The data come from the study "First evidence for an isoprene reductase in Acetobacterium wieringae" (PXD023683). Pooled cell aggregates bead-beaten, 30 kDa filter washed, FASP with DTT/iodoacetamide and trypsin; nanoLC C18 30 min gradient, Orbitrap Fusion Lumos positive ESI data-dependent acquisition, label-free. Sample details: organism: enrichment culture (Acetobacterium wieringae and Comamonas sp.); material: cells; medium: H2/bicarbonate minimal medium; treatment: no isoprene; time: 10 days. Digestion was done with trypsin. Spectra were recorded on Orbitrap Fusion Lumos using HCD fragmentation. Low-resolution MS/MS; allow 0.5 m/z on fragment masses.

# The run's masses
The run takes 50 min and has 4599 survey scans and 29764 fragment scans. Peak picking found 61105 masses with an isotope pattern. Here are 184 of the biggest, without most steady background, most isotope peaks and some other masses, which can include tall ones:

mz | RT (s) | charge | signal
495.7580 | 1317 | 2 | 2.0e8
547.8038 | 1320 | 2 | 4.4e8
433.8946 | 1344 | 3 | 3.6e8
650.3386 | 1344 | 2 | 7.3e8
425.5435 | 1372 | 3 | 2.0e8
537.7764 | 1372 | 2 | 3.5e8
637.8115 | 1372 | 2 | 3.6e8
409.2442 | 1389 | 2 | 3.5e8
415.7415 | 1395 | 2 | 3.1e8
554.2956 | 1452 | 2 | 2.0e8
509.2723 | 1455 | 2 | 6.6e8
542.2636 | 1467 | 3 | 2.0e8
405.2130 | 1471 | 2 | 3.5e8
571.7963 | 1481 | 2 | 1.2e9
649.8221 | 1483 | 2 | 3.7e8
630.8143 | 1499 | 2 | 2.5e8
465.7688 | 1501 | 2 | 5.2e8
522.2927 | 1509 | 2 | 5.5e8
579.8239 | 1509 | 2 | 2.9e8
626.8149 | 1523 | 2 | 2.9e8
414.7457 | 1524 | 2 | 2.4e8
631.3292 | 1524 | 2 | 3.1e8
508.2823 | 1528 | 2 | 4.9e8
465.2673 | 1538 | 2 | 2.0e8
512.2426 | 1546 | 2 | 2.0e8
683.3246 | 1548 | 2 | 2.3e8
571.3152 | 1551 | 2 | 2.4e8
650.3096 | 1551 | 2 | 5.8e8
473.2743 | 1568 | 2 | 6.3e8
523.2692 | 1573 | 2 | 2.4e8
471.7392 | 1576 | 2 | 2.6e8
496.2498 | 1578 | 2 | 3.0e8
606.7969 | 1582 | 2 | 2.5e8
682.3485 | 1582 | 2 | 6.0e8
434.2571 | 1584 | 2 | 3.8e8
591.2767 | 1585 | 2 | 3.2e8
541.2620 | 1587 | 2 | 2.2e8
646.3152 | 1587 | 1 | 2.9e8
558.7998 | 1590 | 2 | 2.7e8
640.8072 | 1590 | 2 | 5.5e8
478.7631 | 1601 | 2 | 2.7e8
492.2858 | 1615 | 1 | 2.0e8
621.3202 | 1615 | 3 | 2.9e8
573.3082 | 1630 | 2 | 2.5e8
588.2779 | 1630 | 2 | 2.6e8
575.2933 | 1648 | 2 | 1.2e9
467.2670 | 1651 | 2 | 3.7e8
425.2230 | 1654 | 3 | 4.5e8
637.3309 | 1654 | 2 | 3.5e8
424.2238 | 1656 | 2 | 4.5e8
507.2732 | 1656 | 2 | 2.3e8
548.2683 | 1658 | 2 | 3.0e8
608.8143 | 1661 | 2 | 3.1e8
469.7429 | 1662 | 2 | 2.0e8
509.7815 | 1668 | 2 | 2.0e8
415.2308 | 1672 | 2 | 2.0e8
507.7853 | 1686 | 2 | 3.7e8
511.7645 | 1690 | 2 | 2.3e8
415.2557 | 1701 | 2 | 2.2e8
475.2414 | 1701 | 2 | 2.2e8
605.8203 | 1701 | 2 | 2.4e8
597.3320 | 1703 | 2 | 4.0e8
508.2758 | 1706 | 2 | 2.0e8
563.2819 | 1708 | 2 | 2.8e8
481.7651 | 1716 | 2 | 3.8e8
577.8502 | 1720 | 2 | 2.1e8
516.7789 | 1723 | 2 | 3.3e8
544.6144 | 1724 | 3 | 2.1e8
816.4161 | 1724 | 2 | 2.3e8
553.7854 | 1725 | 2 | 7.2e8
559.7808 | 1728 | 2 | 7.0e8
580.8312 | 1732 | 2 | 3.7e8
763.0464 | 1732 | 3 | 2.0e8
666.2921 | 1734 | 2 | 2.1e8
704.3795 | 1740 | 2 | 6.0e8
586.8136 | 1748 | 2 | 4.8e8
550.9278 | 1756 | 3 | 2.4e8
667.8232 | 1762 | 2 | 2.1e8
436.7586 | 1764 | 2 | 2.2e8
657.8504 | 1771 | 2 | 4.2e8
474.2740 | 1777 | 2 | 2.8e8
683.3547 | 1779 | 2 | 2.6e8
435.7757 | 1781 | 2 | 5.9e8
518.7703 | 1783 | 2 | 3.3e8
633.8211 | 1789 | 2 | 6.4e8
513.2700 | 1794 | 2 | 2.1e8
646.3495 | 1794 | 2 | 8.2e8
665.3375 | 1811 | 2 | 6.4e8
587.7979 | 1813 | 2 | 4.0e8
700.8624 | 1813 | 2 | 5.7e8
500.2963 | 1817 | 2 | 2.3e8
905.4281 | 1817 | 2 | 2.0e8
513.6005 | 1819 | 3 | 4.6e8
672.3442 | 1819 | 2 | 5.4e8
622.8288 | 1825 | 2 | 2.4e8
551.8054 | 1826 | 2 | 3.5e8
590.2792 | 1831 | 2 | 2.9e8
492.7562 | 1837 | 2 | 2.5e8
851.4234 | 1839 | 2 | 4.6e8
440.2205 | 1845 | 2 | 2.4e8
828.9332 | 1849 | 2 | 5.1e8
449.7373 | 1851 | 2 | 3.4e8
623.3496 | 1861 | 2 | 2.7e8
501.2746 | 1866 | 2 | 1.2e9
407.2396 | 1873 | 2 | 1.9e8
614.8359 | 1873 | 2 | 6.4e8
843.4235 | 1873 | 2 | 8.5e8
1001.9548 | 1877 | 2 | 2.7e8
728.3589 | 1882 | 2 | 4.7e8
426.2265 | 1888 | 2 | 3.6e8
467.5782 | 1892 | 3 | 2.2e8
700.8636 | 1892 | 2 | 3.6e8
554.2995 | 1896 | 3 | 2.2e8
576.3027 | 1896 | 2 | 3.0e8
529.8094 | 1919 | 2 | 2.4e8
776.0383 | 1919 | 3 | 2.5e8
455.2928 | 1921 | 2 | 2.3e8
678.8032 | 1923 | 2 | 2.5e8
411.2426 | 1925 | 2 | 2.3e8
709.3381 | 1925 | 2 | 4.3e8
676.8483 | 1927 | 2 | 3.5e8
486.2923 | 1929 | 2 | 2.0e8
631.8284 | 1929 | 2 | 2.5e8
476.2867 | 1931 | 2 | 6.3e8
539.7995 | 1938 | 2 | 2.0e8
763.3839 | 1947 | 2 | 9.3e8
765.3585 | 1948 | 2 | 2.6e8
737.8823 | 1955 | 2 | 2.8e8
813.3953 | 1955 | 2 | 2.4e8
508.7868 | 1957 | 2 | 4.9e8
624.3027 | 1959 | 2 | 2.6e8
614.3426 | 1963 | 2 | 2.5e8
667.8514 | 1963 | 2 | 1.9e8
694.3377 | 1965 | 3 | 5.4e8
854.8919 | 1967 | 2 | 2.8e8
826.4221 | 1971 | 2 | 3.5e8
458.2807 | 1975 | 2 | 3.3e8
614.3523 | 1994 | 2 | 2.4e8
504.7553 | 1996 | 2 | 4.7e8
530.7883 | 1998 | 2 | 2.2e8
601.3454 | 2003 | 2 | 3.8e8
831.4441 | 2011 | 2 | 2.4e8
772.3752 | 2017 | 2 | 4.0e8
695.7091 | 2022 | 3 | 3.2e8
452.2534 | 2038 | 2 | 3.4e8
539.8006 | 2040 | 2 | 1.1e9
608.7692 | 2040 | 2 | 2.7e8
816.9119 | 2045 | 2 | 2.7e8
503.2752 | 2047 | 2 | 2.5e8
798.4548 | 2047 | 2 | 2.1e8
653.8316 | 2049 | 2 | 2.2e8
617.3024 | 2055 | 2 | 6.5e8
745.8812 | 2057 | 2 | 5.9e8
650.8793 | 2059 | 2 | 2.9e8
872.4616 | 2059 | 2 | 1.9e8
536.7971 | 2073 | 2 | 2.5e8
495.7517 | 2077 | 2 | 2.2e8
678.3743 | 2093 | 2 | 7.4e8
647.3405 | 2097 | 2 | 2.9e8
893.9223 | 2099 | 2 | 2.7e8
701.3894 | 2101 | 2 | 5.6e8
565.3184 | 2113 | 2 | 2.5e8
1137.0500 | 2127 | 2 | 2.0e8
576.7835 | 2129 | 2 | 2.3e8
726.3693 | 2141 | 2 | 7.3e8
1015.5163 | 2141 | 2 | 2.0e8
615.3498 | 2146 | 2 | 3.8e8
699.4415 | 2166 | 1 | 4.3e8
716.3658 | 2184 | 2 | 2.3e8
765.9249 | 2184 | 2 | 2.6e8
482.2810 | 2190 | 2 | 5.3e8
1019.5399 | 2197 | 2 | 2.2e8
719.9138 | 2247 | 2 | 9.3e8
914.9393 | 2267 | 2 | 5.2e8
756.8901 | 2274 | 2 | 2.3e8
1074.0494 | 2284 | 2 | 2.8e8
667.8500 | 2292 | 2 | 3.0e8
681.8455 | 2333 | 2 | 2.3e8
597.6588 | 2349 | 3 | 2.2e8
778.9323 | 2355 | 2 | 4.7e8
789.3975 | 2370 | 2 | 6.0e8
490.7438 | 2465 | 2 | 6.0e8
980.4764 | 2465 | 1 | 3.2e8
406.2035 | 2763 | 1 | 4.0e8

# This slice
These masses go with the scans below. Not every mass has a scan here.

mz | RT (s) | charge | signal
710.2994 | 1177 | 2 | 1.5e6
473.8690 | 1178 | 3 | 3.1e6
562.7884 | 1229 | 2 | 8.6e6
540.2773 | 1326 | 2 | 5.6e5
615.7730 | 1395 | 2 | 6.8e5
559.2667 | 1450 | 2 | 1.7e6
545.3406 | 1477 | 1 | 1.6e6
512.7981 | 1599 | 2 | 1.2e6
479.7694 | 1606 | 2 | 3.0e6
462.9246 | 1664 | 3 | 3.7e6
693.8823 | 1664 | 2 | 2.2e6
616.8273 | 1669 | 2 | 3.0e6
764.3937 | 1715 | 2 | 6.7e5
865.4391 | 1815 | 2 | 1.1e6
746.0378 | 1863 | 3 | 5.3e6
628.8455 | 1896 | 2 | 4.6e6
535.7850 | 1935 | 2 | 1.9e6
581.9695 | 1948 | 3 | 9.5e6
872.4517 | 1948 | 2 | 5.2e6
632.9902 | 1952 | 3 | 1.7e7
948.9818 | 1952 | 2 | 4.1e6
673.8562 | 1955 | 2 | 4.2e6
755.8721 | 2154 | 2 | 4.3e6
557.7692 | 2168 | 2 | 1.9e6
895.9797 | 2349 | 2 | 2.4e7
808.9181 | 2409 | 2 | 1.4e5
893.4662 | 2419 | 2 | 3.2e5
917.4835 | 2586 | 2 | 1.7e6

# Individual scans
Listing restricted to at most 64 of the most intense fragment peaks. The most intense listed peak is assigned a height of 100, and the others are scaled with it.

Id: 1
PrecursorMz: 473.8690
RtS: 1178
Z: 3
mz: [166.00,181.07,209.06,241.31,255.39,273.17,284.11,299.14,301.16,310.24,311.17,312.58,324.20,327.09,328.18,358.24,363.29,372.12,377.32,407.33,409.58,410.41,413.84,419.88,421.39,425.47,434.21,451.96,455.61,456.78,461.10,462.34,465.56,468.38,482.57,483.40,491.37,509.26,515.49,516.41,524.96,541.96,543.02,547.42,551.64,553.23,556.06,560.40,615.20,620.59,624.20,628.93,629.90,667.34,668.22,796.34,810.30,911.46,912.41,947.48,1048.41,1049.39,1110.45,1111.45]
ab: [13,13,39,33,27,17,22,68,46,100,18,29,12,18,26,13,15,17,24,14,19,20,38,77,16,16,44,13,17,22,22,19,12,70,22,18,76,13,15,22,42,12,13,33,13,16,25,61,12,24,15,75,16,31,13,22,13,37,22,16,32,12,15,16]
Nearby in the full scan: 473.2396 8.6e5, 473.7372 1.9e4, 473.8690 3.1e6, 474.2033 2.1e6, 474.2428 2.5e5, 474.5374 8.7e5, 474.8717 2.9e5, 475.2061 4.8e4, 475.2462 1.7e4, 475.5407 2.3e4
Ranked matches:
1) YHAHDENNEYK [secure, 99%]
Ions assigned: 310.24 (y2+), 553.23 (y4+), 667.34 (y5+), 796.34 (y6+), 911.46 (y7+), 1048.41 (y8+), 524.96 (y8++), 560.40 (y9++), 628.93 (y10++), 419.88 (y10+++), 301.16 (b2+), 372.12 (b3+), 509.26 (b4+), 255.39 (b4++), 624.20 (b5+), 312.58 (b5++), 209.06 (b5+++), 377.32 (b6++), 434.21 (b7++), 491.37 (b8++), 328.18 (b8+++), 1110.45 (b9+), 556.06 (b9++), 273.17 (a2+), 668.22 (y5+ isotope), 912.41 (y7+ isotope), 1049.39 (y8+ isotope)

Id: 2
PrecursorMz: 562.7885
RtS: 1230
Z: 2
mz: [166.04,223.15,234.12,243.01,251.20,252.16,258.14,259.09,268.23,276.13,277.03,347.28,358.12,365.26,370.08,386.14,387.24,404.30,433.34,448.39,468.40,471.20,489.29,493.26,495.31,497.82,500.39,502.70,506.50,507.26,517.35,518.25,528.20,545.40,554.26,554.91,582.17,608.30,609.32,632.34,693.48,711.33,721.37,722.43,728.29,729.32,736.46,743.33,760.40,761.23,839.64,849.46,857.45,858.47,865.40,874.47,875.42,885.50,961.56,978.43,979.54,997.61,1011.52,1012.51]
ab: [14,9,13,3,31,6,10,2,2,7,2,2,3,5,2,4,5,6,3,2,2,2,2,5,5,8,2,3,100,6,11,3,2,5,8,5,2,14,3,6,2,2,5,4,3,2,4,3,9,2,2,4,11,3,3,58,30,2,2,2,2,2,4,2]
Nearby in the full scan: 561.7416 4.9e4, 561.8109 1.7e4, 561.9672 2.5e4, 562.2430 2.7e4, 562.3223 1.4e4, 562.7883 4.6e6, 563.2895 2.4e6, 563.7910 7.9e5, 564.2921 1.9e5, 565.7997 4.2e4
Ranked matches:
1) IHNQDIQEK [secure, 99%]
Ions assigned: 276.13 (y2+), 404.30 (y3+), 517.35 (y4+), 632.34 (y5+), 760.40 (y6+), 874.47 (y7+), 1011.52 (y8+), 506.50 (y8++), 251.20 (b2+), 365.26 (b3+), 493.26 (b4+), 608.30 (b5+), 721.37 (b6+), 849.46 (b7+), 978.43 (b8+), 258.14 (y2-H2O+), 386.14 (y3-H2O+), 387.24 (y3-NH3+), 743.33 (y6-NH3+), 857.45 (y7-NH3+), 234.12 (b2-NH3+), 223.15 (a2+), 518.25 (y4+ isotope), 609.32 (b5+ isotope), 761.23 (y6+ isotope), 858.47 (y7-NH3+ isotope), 875.42 (y7+ isotope), 1012.51 (y8+ isotope)

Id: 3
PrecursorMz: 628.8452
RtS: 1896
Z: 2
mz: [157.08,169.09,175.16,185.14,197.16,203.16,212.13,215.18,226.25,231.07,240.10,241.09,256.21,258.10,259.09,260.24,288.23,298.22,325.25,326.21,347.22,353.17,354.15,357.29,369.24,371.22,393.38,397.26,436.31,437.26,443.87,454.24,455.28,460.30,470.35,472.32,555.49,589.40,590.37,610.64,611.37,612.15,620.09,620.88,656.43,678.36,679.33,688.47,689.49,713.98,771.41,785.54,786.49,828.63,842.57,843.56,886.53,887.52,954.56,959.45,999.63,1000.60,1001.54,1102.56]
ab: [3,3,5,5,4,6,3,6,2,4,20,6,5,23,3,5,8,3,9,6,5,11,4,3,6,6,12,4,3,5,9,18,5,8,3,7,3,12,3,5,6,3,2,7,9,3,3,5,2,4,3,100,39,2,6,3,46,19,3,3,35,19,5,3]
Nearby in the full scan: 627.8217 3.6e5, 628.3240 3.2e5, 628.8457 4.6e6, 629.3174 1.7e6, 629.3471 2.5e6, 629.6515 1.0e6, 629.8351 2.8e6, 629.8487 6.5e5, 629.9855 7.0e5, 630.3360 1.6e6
Ranked matches:
1) EQITPVEIATR [secure, 99%]
Ions assigned: 175.16 (y1+), 347.22 (y3+), 460.30 (y4+), 589.40 (y5+), 688.47 (y6+), 785.54 (y7+), 393.38 (y7++), 886.53 (y8+), 443.87 (y8++), 999.63 (y9+), 258.10 (b2+), 371.22 (b3+), 472.32 (b4+), 157.08 (y1-H2O+), 240.10 (b2-H2O+), 353.17 (b3-H2O+), 454.24 (b4-H2O+), 590.37 (y5+ isotope), 689.49 (y6+ isotope), 786.49 (y7+ isotope), 887.52 (y8+ isotope), 1000.60 (y9+ isotope)

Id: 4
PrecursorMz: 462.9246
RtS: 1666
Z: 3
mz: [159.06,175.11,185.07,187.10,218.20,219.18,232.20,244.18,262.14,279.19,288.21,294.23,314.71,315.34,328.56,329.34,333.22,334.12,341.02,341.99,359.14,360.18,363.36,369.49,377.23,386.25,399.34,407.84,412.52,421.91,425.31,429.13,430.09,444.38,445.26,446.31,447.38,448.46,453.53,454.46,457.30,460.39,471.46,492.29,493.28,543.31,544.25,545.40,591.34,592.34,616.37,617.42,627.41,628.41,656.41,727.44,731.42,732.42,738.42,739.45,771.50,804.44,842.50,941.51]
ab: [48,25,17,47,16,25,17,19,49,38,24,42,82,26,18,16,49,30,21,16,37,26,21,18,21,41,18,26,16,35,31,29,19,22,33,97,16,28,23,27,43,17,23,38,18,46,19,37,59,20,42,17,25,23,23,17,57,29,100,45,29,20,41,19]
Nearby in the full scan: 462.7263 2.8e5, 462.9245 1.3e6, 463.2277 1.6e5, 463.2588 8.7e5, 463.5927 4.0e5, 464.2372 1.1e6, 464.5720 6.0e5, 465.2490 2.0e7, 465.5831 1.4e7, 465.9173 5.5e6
Ranked matches:
1) RKEELDAVLADK [secure, 98%]
Ions assigned: 262.14 (y2+), 333.22 (y3+), 446.31 (y4+), 545.40 (y5+), 616.37 (y6+), 731.42 (y7+), 543.31 (b4+), 656.41 (b5+), 771.50 (b6+), 842.50 (b7+), 421.91 (b7++), 941.51 (b8+), 471.46 (b8++), 314.71 (b8+++), 244.18 (y2-H2O+), 377.23 (b6-H2O++), 386.25 (a3+ or b6++), 457.30 (precursor-H2O+++), 447.38 (y4+ isotope), 544.25 (b4+ isotope), 617.42 (y6+ isotope), 732.42 (y7+ isotope)

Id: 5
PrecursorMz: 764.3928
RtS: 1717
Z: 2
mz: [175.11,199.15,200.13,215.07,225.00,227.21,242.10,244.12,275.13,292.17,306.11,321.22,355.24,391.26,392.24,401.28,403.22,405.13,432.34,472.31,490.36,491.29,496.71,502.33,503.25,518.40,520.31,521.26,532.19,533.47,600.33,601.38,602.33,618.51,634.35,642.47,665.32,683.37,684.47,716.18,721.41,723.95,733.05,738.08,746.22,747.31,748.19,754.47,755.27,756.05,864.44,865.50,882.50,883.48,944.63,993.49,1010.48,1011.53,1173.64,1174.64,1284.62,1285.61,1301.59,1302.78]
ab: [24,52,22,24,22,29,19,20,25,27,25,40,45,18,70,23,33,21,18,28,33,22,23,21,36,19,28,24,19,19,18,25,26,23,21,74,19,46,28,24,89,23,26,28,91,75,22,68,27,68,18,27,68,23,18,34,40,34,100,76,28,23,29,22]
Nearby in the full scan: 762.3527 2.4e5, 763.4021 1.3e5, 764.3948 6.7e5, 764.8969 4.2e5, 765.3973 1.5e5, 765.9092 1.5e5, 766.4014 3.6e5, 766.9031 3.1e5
Ranked matches:
1) LLQYQQAYQASSK [secure, 99%]
Ions assigned: 321.22 (y3+), 392.24 (y4+), 520.31 (y5+), 683.37 (y6+), 754.47 (y7+), 882.50 (y8+), 1010.48 (y9+), 1173.64 (y10+), 1301.59 (y11+), 227.21 (b2+), 355.24 (b3+), 518.40 (b4+), 502.33 (y5-H2O+), 503.25 (y5-NH3+), 665.32 (y6-H2O+), 864.44 (y8-H2O+), 1284.62 (y11-NH3+), 199.15 (a2+), 490.36 (a4+), 755.27 (y7+ isotope), 883.48 (y8+ isotope), 1174.64 (y10+ isotope), 1285.61 (y11-NH3+ isotope), 1302.78 (y11+ isotope)

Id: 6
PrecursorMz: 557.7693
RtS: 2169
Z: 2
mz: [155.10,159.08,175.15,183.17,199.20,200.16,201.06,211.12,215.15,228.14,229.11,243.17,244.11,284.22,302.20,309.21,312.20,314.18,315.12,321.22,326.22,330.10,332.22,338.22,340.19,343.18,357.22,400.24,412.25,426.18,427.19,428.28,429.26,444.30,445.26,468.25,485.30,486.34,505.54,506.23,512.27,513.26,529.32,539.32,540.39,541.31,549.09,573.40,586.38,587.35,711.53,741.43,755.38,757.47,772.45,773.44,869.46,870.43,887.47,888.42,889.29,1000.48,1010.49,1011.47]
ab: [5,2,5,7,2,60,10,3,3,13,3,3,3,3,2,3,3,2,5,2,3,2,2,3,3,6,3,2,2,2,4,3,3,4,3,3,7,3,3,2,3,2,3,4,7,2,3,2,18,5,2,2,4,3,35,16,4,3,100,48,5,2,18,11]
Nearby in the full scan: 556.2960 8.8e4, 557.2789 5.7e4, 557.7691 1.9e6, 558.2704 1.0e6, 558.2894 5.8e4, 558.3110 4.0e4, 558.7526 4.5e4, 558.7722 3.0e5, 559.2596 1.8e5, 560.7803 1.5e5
Ranked matches:
1) NIDWTFYR [secure, 99%]
Ions assigned: 175.15 (y1+), 338.22 (y2+), 485.30 (y3+), 586.38 (y4+), 772.45 (y5+), 887.47 (y6+), 444.30 (y6++), 1000.48 (y7+), 228.14 (b2+), 343.18 (b3+), 529.32 (b4+), 321.22 (y2-NH3+), 468.25 (y3-NH3+), 755.38 (y5-NH3+), 869.46 (y6-H2O+), 211.12 (b2-NH3+), 326.22 (b3-NH3+), 512.27 (b4-NH3+), 200.16 (a2+), 315.12 (a3+), 159.08 (immonium W), 486.34 (y3+ isotope), 587.35 (y4+ isotope), 773.44 (y5+ isotope), 888.42 (y6+ isotope)

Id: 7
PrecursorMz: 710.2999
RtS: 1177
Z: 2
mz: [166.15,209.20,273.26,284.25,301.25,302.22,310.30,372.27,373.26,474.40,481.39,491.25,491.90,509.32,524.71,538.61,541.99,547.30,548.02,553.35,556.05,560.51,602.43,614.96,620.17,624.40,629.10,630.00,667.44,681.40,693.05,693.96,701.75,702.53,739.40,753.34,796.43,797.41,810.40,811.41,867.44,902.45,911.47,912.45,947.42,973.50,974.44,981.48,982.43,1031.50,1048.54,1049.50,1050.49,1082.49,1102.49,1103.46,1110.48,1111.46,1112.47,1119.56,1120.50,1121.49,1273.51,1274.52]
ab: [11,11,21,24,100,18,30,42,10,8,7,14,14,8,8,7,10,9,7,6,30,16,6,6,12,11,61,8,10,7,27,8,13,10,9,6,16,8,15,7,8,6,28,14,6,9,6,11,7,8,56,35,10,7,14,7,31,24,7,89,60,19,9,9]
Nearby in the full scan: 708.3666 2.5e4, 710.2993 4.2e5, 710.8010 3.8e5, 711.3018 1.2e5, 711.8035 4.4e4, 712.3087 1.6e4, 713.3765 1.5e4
Same neutral mass as scan 1, at another charge and at about the same time. The peaks in common include scan 1's y4+, y5+, y6+, y7+, y8+, y8++, y9++ and y10++.
Ranked matches:
1) YHAHDENNEYK [secure, 99%]
Ions assigned: 310.30 (y2+), 553.35 (y4+), 667.44 (y5+), 796.43 (y6+), 911.47 (y7+), 1048.54 (y8+), 524.71 (y8++), 1119.56 (y9+), 560.51 (y9++), 629.10 (y10++), 301.25 (b2+), 372.27 (b3+), 509.32 (b4+), 624.40 (b5+), 753.34 (b6+), 867.44 (b7+), 981.48 (b8+), 1110.48 (b9+), 556.05 (b9++), 1273.51 (b10+), 1031.50 (y8-NH3+), 1102.49 (y9-NH3+), 273.26 (a2+), 481.39 (a4+), 1082.49 (a9+), 491.25 (b4-H2O+ or b8++), 373.26 (b3+ isotope), 797.41 (y6+ isotope), 912.45 (y7+ isotope), 982.43 (b8+ isotope), 1049.50 (y8+ isotope), 1103.46 (y9-NH3+ isotope), 1111.46 (b9+ isotope), 1120.50 (y9+ isotope), 1274.52 (b10+ isotope)

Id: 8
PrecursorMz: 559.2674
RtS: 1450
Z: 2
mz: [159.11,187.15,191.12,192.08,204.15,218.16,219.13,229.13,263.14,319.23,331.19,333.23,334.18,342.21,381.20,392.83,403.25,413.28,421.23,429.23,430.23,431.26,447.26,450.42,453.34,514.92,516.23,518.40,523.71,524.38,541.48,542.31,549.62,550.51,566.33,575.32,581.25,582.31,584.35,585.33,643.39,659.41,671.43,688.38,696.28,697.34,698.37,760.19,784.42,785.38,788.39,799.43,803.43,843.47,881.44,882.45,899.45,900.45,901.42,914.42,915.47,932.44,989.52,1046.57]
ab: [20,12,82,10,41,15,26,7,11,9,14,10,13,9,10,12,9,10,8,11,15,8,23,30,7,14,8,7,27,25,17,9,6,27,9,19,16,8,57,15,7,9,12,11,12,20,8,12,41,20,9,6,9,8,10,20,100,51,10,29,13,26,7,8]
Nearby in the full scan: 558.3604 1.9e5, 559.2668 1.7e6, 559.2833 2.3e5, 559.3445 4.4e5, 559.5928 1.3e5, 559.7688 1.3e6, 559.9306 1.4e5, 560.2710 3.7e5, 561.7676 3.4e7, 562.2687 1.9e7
Ranked matches:
1) AFDSLHQDGK [secure, 99%]
Ions assigned: 204.15 (y2+), 319.23 (y3+), 447.26 (y4+), 584.35 (y5+), 697.34 (y6+), 784.42 (y7+), 392.83 (y7++), 899.45 (y8+), 450.42 (y8++), 1046.57 (y9+), 219.13 (b2+), 334.18 (b3+), 421.23 (b4+), 671.43 (b6+), 799.43 (b7+), 914.42 (b8+), 187.15 (y2-NH3+), 429.23 (y4-H2O+), 430.23 (y4-NH3+), 566.33 (y5-H2O+), 881.44 (y8-H2O+), 882.45 (y8-NH3+), 403.25 (b4-H2O+), 516.23 (b5-H2O+), 191.12 (a2+), 643.39 (a6+), 550.51 (precursor-H2O++), 585.33 (y5+ isotope), 698.37 (y6+ isotope), 785.38 (y7+ isotope), 900.45 (y8+ isotope), 915.47 (b8+ isotope)

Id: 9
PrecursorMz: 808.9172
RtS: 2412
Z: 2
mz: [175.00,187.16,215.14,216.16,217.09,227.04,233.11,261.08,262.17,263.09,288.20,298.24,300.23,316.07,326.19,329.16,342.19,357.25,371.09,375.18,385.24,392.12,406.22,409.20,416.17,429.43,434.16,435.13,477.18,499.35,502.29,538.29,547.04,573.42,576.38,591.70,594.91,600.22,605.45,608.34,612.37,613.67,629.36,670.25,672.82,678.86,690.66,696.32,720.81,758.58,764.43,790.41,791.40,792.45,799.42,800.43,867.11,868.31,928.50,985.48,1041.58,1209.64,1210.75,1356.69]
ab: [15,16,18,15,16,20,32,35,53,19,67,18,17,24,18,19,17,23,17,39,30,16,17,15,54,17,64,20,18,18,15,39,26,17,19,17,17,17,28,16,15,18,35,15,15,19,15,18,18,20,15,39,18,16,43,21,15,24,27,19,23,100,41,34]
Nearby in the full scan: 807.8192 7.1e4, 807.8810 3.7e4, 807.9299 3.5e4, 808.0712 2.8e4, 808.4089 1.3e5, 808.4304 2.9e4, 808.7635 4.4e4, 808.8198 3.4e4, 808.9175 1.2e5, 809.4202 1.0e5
Ranked matches:
1) YPFPALEGLPEDIR [probable, 90%]
Ions assigned: 175.00 (y1+), 288.20 (y2+), 629.36 (y5+), 799.42 (y7+), 928.50 (y8+), 1041.58 (y9+), 1209.64 (y11+), 605.45 (y11++), 1356.69 (y12+), 678.86 (y12++), 261.08 (b2+), 576.38 (b5+), 385.24 (y3-H2O+), 612.37 (y5-NH3+), 233.11 (a2+), 477.18 (a4+), 1210.75 (y11+ isotope)

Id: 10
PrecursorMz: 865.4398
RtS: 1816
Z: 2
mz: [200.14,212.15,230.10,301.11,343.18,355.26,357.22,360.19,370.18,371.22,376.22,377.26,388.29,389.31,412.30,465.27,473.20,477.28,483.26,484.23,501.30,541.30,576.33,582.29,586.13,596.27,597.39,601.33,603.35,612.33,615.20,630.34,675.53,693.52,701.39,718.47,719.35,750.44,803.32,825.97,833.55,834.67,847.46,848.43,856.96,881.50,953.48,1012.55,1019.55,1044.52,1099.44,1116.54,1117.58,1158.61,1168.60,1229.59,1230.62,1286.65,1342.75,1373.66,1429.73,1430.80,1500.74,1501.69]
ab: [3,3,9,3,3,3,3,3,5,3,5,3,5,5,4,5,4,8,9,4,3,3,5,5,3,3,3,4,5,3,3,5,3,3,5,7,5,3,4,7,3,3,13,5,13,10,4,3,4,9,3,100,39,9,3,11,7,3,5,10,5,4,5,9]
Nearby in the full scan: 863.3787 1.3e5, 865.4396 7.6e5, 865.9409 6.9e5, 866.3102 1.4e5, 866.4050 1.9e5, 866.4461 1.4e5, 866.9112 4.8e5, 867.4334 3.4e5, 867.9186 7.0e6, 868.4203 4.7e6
Ranked matches:
1) TQASLIPSEQVSEANR [secure, 99%]
Ions assigned: 576.33 (y5+), 803.32 (y7+), 1019.55 (y9+), 1116.54 (y10+), 1229.59 (y11+), 1429.73 (y13+), 1500.74 (y14+), 230.10 (b2+), 301.11 (b3+), 388.29 (b4+), 501.30 (b5+), 343.18 (y3-NH3+), 1099.44 (y10-NH3+), 212.15 (b2-H2O+), 370.18 (b4-H2O+), 483.26 (b5-H2O+), 596.27 (b6-H2O+), 597.39 (b6-NH3+), 693.52 (b7-H2O+), 473.20 (a5+), 1117.58 (y10+ isotope), 1230.62 (y11+ isotope), 1430.80 (y13+ isotope)

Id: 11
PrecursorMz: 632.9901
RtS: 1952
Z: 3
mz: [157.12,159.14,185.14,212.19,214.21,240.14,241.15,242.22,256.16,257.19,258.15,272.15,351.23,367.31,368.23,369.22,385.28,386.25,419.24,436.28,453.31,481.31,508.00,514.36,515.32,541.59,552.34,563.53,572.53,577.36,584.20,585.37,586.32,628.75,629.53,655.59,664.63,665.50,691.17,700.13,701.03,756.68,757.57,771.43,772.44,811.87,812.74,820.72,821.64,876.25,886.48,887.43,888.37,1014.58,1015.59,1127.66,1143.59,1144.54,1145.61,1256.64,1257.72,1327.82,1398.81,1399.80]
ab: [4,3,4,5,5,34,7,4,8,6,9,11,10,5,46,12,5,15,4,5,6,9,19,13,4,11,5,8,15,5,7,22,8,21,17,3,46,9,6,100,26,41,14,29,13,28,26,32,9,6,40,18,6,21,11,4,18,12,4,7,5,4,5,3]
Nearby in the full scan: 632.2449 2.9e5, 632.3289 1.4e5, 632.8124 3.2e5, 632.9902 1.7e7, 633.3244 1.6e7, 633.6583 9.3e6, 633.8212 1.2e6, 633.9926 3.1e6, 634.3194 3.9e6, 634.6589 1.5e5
Ranked matches:
1) EQQIAALEKDWAQNPR [secure, 99%]
Ions assigned: 272.15 (y2+), 514.36 (y4+), 585.37 (y5+), 771.43 (y6+), 886.48 (y7+), 1014.58 (y8+), 508.00 (y8++), 1143.59 (y9+), 572.53 (y9++), 1256.64 (y10+), 628.75 (y10++), 1327.82 (y11+), 664.63 (y11++), 1398.81 (y12+), 700.13 (y12++), 820.72 (y14++), 258.15 (b2+), 157.12 (y1-H2O+), 563.53 (y9-H2O++), 655.59 (y11-H2O++), 240.14 (b2-H2O+), 481.31 (b4-H2O+), 552.34 (b5-H2O+), 368.23 (y3-H2O+ or b3-H2O+), 386.25 (y3+ or b3+), 756.68 (y13++ or b13++), 159.14 (immonium W), 515.32 (y4+ isotope), 586.32 (y5+ isotope), 772.44 (y6+ isotope), 887.43 (y7+ isotope), 1015.59 (y8+ isotope), 1144.54 (y9+ isotope), 1257.72 (y10+ isotope), 1399.80 (y12+ isotope)

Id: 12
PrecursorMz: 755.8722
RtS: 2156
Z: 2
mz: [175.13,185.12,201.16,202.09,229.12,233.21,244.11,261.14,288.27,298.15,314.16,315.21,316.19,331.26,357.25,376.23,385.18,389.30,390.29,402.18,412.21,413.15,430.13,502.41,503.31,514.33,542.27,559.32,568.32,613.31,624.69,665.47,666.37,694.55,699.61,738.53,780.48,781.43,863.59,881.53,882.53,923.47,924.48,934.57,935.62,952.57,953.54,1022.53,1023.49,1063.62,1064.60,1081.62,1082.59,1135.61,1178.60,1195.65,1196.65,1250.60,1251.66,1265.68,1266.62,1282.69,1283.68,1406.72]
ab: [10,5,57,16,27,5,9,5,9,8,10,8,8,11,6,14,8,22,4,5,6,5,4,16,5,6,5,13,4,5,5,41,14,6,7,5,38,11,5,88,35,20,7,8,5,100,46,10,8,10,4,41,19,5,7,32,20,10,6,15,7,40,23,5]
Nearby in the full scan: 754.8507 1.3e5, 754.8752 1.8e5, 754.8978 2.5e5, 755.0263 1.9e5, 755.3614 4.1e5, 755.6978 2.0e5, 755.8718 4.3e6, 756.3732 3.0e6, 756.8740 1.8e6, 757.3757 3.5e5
Ranked matches:
1) DLSNEATDYLTIR [secure, 99%]
Ions assigned: 175.13 (y1+), 288.27 (y2+), 389.30 (y3+), 502.41 (y4+), 665.47 (y5+), 780.48 (y6+), 881.53 (y7+), 952.57 (y8+), 1081.62 (y9+), 1195.65 (y10+), 1282.69 (y11+), 229.12 (b2+), 316.19 (b3+), 430.13 (b4+), 559.32 (b5+), 863.59 (y7-H2O+), 934.57 (y8-H2O+), 1063.62 (y9-H2O+), 1178.60 (y10-NH3+), 1265.68 (y11-NH3+), 298.15 (b3-H2O+), 412.21 (b4-H2O+), 542.27 (b5-NH3+), 613.31 (b6-NH3+), 201.16 (a2+), 402.18 (a4+), 390.29 (y3+ isotope), 503.31 (y4+ isotope), 666.37 (y5+ isotope), 781.43 (y6+ isotope), 882.53 (y7+ isotope), 953.54 (y8+ isotope), 1082.59 (y9+ isotope), 1196.65 (y10+ isotope), 1266.62 (y11-NH3+ isotope), 1283.68 (y11+ isotope)

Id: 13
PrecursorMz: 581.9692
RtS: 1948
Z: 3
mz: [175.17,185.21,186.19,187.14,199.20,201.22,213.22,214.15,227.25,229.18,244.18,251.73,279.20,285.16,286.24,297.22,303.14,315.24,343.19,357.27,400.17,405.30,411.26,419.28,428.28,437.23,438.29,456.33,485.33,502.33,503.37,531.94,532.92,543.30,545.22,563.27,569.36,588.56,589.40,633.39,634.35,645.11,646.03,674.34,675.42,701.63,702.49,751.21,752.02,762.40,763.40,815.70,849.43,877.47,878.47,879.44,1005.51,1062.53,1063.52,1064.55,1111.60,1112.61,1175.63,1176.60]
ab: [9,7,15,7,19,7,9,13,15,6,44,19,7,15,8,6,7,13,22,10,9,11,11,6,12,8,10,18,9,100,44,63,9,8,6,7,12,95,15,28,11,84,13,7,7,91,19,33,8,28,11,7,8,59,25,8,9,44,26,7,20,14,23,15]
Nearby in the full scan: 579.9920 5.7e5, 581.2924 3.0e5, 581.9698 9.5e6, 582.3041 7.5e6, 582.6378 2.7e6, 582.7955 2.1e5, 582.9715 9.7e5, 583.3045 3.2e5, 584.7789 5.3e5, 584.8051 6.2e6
Ranked matches:
1) GGEVLILGKDEMPTER [secure, 99%]
Ions assigned: 175.17 (y1+), 405.30 (y3+), 502.33 (y4+), 251.73 (y4++), 633.39 (y5+), 762.40 (y6+), 877.47 (y7+), 1005.51 (y8+), 1062.53 (y9+), 531.94 (y9++), 1175.63 (y10+), 588.56 (y10++), 645.11 (y11++), 701.63 (y12++), 751.21 (y13++), 815.70 (y14++), 563.27 (y15+++), 244.18 (b3+), 343.19 (b4+), 456.33 (b5+), 569.36 (b6+), 1111.60 (b11+), 485.33 (y4-NH3+), 438.29 (b5-H2O+), 315.24 (a4+), 428.28 (a5+), 634.35 (y5+ isotope), 763.40 (y6+ isotope), 878.47 (y7+ isotope), 1063.52 (y9+ isotope), 1112.61 (b11+ isotope), 1176.60 (y10+ isotope)

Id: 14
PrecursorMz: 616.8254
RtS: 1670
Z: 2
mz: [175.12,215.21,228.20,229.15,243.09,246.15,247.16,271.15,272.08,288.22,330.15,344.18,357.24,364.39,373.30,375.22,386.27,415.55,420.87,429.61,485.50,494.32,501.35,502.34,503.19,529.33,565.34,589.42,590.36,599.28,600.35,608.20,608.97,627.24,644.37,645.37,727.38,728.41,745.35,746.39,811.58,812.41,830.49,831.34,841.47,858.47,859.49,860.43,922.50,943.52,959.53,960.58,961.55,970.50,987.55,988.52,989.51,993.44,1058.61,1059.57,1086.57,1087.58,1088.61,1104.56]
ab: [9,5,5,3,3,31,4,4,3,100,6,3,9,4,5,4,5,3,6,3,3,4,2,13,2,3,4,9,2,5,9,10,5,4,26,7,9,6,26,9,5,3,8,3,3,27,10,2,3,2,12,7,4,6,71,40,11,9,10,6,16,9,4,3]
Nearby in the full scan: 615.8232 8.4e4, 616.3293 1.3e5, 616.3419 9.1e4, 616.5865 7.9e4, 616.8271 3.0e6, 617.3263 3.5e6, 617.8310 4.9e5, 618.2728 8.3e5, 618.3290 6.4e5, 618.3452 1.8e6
Ranked matches:
1) RDGSLDTLEVK [secure, 98%]
Ions assigned: 246.15 (y2+), 375.22 (y3+), 589.42 (y5+), 529.33 (b5+), 644.37 (b6+), 745.35 (b7+), 858.47 (b8+), 987.55 (b9+), 1086.57 (b10+), 228.20 (y2-H2O+), 357.24 (y3-H2O+), 943.52 (y9-H2O+), 627.24 (b6-NH3+), 727.38 (b7-H2O+), 841.47 (b8-NH3+), 970.50 (b9-NH3+), 501.35 (a5+), 830.49 (a8+), 959.53 (a9+), 1058.61 (y10-H2O+ or a10+), 608.20 (precursor-H2O++), 590.36 (y5+ isotope), 645.37 (b6+ isotope), 746.39 (b7+ isotope), 859.49 (b8+ isotope), 988.52 (b9+ isotope), 1087.58 (b10+ isotope)

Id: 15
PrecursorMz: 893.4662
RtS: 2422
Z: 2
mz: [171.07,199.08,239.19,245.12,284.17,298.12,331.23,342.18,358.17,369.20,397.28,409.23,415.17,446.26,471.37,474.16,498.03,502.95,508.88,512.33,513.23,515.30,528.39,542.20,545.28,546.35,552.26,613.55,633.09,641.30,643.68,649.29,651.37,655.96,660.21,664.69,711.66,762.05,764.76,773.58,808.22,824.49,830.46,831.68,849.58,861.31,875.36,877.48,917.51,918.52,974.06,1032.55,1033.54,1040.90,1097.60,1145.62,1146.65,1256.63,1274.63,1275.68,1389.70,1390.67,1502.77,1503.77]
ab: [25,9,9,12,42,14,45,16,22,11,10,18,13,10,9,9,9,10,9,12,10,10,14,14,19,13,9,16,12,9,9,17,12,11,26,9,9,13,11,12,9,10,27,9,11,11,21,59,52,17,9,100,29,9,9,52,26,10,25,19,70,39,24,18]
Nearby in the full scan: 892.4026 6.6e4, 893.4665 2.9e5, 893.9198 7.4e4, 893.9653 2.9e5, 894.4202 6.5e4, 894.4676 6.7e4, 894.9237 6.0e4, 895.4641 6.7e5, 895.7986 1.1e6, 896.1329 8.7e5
Ranked matches:
1) VALLDEIDSGLDVDGVR [secure, 99%]
Ions assigned: 331.23 (y3+), 446.26 (y4+), 545.28 (y5+), 660.21 (y6+), 773.58 (y7+), 830.46 (y8+), 917.51 (y9+), 1032.55 (y10+), 1145.62 (y11+), 1274.63 (y12+), 1389.70 (y13+), 1502.77 (y14+), 171.07 (b2+), 284.17 (b3+), 397.28 (b4+), 512.33 (b5+), 641.30 (b6+), 528.39 (y5-NH3+), 1256.63 (y12-H2O+), 918.52 (y9+ isotope), 1033.54 (y10+ isotope), 1146.65 (y11+ isotope), 1275.68 (y12+ isotope), 1390.67 (y13+ isotope), 1503.77 (y14+ isotope)

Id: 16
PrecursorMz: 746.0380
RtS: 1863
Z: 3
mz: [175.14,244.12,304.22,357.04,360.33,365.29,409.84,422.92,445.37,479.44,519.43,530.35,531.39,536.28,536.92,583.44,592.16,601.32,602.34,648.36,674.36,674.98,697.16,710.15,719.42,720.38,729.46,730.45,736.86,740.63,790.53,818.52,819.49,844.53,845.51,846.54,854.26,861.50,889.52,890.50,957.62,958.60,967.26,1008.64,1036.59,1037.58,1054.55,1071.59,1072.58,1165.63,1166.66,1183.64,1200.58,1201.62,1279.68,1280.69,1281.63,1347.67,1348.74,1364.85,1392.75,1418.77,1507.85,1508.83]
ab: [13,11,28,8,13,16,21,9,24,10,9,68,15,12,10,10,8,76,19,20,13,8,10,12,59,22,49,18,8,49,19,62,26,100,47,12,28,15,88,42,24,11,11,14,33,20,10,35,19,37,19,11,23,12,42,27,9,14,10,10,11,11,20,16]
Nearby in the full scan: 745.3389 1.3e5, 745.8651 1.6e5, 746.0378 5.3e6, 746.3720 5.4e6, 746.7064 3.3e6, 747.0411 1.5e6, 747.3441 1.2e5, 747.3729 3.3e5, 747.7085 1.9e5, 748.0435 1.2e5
Ranked matches:
1) RFGTGEAVAFENIDKAPEER [secure, 99%]
Ions assigned: 175.14 (y1+), 530.35 (y4+), 601.32 (y5+), 729.46 (y6+), 365.29 (y6++), 844.53 (y7+), 422.92 (y7++), 957.62 (y8+), 479.44 (y8++), 1071.59 (y9+), 536.28 (y9++), 1200.58 (y10+), 1347.67 (y11+), 674.36 (y11++), 1418.77 (y12+), 710.15 (y12++), 519.43 (b5+), 648.36 (b6+), 719.42 (b7+), 360.33 (b7++), 409.84 (b8++), 889.52 (b9+), 1036.59 (b10+), 1165.63 (b11+), 1279.68 (b12+), 1392.75 (b13+), 697.16 (b13++), 1507.85 (b14+), 854.26 (b16++), 1054.55 (y9-NH3+), 1183.64 (y10-NH3+), 790.53 (a8+), 861.50 (a9+), 304.22 (y2+ or b2+), 445.37 (b9++ or b4-NH3+), 583.44 (b11++ or y5-H2O+), 818.52 (b8+ or b15++), 967.26 (y18++ or b18++), 531.39 (y4+ isotope), 602.34 (y5+ isotope), 720.38 (b7+ isotope), 730.45 (y6+ isotope), 845.51 (y7+ isotope), 890.50 (b9+ isotope), 958.60 (y8+ isotope), 1037.58 (b10+ isotope), 1072.58 (y9+ isotope), 1166.66 (b11+ isotope), 1201.62 (y10+ isotope), 1280.69 (b12+ isotope), 1348.74 (y11+ isotope), 1508.83 (b14+ isotope)

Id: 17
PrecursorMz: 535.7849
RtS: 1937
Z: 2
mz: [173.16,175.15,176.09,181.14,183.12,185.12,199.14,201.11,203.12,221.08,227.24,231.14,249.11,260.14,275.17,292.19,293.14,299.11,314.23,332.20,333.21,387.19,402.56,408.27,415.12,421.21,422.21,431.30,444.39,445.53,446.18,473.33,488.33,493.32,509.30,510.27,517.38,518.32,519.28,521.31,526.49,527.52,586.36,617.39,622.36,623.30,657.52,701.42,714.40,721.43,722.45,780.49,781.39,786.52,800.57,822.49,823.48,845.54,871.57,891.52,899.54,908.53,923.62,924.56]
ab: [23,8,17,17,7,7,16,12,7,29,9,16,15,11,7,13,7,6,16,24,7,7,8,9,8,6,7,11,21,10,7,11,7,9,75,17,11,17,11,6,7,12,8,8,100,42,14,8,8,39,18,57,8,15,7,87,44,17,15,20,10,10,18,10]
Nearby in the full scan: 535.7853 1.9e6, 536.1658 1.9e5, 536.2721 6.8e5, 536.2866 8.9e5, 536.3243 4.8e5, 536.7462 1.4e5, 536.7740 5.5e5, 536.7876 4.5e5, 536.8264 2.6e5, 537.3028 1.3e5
Ranked matches:
1) FTTVLGNYR [secure, 99%]
Ions assigned: 175.15 (y1+), 509.30 (y4+), 622.36 (y5+), 721.43 (y6+), 822.49 (y7+), 923.62 (y8+), 249.11 (b2+), 231.14 (b2-H2O+), 332.20 (b3-H2O+), 431.30 (b4-H2O+), 221.08 (a2+), 421.21 (a4+), 510.27 (y4+ isotope), 623.30 (y5+ isotope), 722.45 (y6+ isotope), 823.48 (y7+ isotope), 924.56 (y8+ isotope)

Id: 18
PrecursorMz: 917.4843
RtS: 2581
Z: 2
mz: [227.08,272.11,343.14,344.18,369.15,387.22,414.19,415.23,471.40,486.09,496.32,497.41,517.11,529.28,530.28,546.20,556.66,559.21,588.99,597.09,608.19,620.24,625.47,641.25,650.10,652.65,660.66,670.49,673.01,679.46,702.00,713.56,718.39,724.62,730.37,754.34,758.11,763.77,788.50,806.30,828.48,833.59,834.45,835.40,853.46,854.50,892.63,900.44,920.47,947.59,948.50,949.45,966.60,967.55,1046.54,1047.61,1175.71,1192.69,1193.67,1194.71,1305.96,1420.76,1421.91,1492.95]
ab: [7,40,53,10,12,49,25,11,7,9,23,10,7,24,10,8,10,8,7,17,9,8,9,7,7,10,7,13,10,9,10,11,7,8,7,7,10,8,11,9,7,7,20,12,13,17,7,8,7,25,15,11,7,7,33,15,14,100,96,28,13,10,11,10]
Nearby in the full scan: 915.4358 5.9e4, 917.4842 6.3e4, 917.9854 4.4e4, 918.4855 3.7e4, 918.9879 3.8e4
Ranked matches:
1) (carb)-VEAADIPELVEEHLVK [probable, 90%]
Ions assigned: 496.32 (y4+), 625.47 (y5+), 754.34 (y6+), 853.46 (y7+), 966.60 (y8+), 1192.69 (y10+), 597.09 (y10++), 1420.76 (y12+), 272.11 (b2+), 343.14 (b3+), 414.19 (b4+), 529.28 (b5+), 1175.71 (y10-NH3+), 702.00 (y12-H2O++), 497.41 (y4+ isotope), 530.28 (b5+ isotope), 1421.91 (y12+ isotope)

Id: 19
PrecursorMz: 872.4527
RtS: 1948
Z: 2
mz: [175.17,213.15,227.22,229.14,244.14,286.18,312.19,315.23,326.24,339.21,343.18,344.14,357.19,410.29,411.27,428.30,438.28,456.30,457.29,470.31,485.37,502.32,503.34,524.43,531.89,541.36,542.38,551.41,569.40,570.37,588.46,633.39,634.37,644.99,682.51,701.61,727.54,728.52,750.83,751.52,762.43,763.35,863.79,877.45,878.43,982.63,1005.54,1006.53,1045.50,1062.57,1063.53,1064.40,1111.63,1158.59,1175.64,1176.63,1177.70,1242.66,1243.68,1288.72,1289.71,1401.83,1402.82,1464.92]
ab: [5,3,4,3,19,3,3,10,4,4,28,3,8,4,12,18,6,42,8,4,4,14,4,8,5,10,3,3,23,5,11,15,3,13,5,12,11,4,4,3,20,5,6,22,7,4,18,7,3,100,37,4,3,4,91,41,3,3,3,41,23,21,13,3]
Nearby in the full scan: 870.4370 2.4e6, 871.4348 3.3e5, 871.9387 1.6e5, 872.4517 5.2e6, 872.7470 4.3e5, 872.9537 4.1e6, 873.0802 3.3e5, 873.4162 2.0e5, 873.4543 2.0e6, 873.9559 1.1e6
Same neutral mass as scan 13, in a different charge state and at about the same time. The peaks in common include scan 13's y7+, y8+, y9+, y9++, y10+, y10++, y11++ and y12++.
Ranked matches:
1) GGEVLILGKDEMPTER [secure, 99%]
Ions assigned: 175.17 (y1+), 502.32 (y4+), 633.39 (y5+), 762.43 (y6+), 877.45 (y7+), 1005.54 (y8+), 1062.57 (y9+), 531.89 (y9++), 1175.64 (y10+), 588.46 (y10++), 1288.72 (y11+), 644.99 (y11++), 1401.83 (y12+), 701.61 (y12++), 244.14 (b3+), 343.18 (b4+), 456.30 (b5+), 569.40 (b6+), 682.51 (b7+), 982.63 (b10+), 1111.63 (b11+), 1242.66 (b12+), 286.18 (y2-H2O+), 485.37 (y4-NH3+), 1045.50 (y9-NH3+), 1158.59 (y10-NH3+), 326.24 (b4-NH3+), 438.28 (b5-H2O+), 551.41 (b6-H2O+), 315.23 (a4+), 428.30 (a5+), 541.36 (a6+), 457.29 (b5+ isotope), 570.37 (b6+ isotope), 634.37 (y5+ isotope), 763.35 (y6+ isotope), 878.43 (y7+ isotope), 1006.53 (y8+ isotope), 1063.53 (y9+ isotope), 1176.63 (y10+ isotope), 1289.71 (y11+ isotope), 1402.82 (y12+ isotope)

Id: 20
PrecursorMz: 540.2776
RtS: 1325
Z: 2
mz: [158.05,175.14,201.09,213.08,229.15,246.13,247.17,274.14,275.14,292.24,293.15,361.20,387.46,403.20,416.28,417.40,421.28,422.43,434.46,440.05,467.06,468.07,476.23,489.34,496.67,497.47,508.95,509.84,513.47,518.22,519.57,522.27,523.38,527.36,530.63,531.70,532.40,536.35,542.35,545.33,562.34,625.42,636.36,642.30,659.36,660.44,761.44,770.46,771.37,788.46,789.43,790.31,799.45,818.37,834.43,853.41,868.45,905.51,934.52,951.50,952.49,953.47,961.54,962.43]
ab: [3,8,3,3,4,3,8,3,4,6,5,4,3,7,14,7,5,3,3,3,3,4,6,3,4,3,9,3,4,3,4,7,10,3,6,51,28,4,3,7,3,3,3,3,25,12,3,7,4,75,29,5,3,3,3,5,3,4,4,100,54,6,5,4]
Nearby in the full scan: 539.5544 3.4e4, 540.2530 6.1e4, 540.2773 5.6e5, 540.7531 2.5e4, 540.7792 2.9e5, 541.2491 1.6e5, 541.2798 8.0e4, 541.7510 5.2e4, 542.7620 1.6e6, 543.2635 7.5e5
Ranked matches:
1) KYENEGIAR [secure, 99%]
Ions assigned: 175.14 (y1+), 246.13 (y2+), 416.28 (y4+), 545.33 (y5+), 659.36 (y6+), 788.46 (y7+), 951.50 (y8+), 292.24 (b2+), 421.28 (b3+), 834.43 (b7+), 905.51 (b8+), 229.15 (y2-NH3+), 527.36 (y5-H2O+), 642.30 (y6-NH3+), 770.46 (y7-H2O+), 934.52 (y8-NH3+), 274.14 (b2-H2O+), 275.14 (b2-NH3+), 403.20 (b3-H2O+), 518.22 (b4-NH3+), 636.36 (a5+), 531.70 (precursor-H2O++), 660.44 (y6+ isotope), 789.43 (y7+ isotope), 952.49 (y8+ isotope)

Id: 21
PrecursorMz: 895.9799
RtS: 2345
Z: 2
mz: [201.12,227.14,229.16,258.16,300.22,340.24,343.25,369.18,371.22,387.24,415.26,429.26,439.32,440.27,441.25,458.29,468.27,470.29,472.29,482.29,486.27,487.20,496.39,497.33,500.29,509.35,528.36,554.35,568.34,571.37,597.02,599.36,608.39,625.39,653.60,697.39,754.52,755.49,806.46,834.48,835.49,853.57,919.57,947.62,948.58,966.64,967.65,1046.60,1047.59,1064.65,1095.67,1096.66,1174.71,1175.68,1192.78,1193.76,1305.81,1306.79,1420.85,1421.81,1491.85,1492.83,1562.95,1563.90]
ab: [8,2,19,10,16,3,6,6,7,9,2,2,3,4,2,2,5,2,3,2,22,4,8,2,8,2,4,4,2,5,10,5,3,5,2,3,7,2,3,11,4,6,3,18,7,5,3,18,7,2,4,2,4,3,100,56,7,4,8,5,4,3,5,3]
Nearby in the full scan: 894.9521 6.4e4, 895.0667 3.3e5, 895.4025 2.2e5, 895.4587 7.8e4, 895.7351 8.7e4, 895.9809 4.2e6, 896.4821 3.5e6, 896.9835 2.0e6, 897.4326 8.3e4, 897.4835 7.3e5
Compared with scan 18, this peptide measures about 43.01 Da lighter. Shared peaks include that scan's y4+, y5+, y6+, y7+, y8+, y10+, y10++ and y12+. Moved by the same mass: scan 18's b2+ to 229.16, b3+ to 300.22, b4+ to 371.22, b5+ to 486.27.
Ranked matches:
1) VEAADIPELVEEHLVK [secure, 99%]
Ions assigned: 496.39 (y4+), 625.39 (y5+), 754.52 (y6+), 853.57 (y7+), 966.64 (y8+), 1095.67 (y9+), 1192.78 (y10+), 597.02 (y10++), 1305.81 (y11+), 653.60 (y11++), 1420.85 (y12+), 1491.85 (y13+), 1562.95 (y14+), 229.16 (b2+), 300.22 (b3+), 371.22 (b4+), 486.27 (b5+), 599.36 (b6+), 608.39 (y5-NH3+), 1174.71 (y10-H2O+), 468.27 (b5-H2O+), 201.12 (a2+), 343.25 (a4+), 458.29 (a5+), 571.37 (a6+), 487.20 (b5+ isotope), 497.33 (y4+ isotope), 755.49 (y6+ isotope), 967.65 (y8+ isotope), 1096.66 (y9+ isotope), 1193.76 (y10+ isotope), 1306.79 (y11+ isotope), 1421.81 (y12+ isotope), 1492.83 (y13+ isotope), 1563.90 (y14+ isotope)

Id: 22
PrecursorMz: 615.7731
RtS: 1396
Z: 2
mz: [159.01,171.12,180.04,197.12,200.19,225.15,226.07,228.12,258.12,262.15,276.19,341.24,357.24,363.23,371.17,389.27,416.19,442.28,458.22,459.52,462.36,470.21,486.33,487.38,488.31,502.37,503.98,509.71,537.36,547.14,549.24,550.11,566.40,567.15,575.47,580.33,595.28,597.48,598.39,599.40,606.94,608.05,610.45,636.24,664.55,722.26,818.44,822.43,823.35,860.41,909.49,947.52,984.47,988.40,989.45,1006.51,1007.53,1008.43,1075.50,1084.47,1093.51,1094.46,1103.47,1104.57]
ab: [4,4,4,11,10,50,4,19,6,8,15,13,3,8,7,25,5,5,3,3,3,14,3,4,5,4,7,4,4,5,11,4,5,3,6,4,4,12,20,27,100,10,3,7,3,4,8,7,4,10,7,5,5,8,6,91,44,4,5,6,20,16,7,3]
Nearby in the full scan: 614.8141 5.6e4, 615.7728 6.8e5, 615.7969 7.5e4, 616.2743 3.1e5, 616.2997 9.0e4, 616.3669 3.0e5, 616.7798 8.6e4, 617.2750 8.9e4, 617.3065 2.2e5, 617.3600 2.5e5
Ranked matches:
1) HSPSGESWTDK [secure, 99%]
Ions assigned: 262.15 (y2+), 363.23 (y3+), 549.24 (y4+), 636.24 (y5+), 822.43 (y7+), 909.49 (y8+), 1006.51 (y9+), 1093.51 (y10+), 225.15 (b2+), 595.28 (b6+), 1084.47 (b10+), 988.40 (y9-H2O+), 1075.50 (y10-H2O+), 197.12 (a2+), 606.94 (precursor-H2O++), 550.11 (y4+ isotope), 823.35 (y7+ isotope), 1007.53 (y9+ isotope), 1094.46 (y10+ isotope)

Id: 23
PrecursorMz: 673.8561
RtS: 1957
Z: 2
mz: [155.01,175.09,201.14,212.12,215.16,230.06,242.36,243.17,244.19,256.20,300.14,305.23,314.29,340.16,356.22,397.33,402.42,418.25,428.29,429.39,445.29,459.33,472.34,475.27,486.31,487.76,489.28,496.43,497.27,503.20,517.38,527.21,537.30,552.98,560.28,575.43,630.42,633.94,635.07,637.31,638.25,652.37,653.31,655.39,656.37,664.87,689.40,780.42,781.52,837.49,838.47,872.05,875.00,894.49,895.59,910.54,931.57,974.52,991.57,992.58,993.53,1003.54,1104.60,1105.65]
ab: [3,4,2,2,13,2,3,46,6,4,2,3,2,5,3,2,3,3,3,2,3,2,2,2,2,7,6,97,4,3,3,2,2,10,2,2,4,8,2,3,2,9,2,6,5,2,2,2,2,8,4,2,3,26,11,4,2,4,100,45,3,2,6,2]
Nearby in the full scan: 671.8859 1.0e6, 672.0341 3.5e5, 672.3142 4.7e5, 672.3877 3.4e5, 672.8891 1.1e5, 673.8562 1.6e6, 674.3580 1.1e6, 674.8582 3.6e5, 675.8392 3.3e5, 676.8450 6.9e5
Ranked matches:
1) LEIPGGQYSNLR [secure, 99%]
Ions assigned: 175.09 (y1+), 402.42 (y3+), 489.28 (y4+), 652.37 (y5+), 780.42 (y6+), 837.49 (y7+), 894.49 (y8+), 991.57 (y9+), 496.43 (y9++), 1104.60 (y10+), 552.98 (y10++), 243.17 (b2+), 356.22 (b3+), 472.34 (y4-NH3+), 974.52 (y9-NH3+), 215.16 (a2+), 664.87 (precursor-H2O++), 653.31 (y5+ isotope), 838.47 (y7+ isotope), 895.59 (y8+ isotope), 992.58 (y9+ isotope), 1105.65 (y10+ isotope)

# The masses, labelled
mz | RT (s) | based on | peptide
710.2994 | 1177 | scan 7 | YHAHDENNEYK
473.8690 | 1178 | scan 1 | YHAHDENNEYK
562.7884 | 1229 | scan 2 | IHNQDIQEK
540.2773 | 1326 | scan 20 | KYENEGIAR
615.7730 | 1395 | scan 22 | HSPSGESWTDK
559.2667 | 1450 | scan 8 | AFDSLHQDGK
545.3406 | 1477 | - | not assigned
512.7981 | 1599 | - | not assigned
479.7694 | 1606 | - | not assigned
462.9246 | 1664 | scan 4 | RKEELDAVLADK
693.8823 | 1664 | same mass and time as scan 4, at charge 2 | RKEELDAVLADK
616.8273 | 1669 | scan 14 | RDGSLDTLEVK
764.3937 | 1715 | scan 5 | LLQYQQAYQASSK
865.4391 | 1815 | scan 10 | TQASLIPSEQVSEANR
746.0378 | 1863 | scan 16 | RFGTGEAVAFENIDKAPEER
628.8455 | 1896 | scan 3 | EQITPVEIATR
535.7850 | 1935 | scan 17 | FTTVLGNYR
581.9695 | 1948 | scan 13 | GGEVLILGKDEMPTER
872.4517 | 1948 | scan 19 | GGEVLILGKDEMPTER
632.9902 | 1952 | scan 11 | EQQIAALEKDWAQNPR
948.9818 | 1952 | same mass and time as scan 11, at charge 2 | EQQIAALEKDWAQNPR
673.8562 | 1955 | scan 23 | LEIPGGQYSNLR
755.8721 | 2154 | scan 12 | DLSNEATDYLTIR
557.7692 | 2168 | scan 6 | NIDWTFYR
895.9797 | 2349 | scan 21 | VEAADIPELVEEHLVK
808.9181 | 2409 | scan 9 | YPFPALEGLPEDIR
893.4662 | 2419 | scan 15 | VALLDEIDSGLDVDGVR
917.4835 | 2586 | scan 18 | (carb)-VEAADIPELVEEHLVK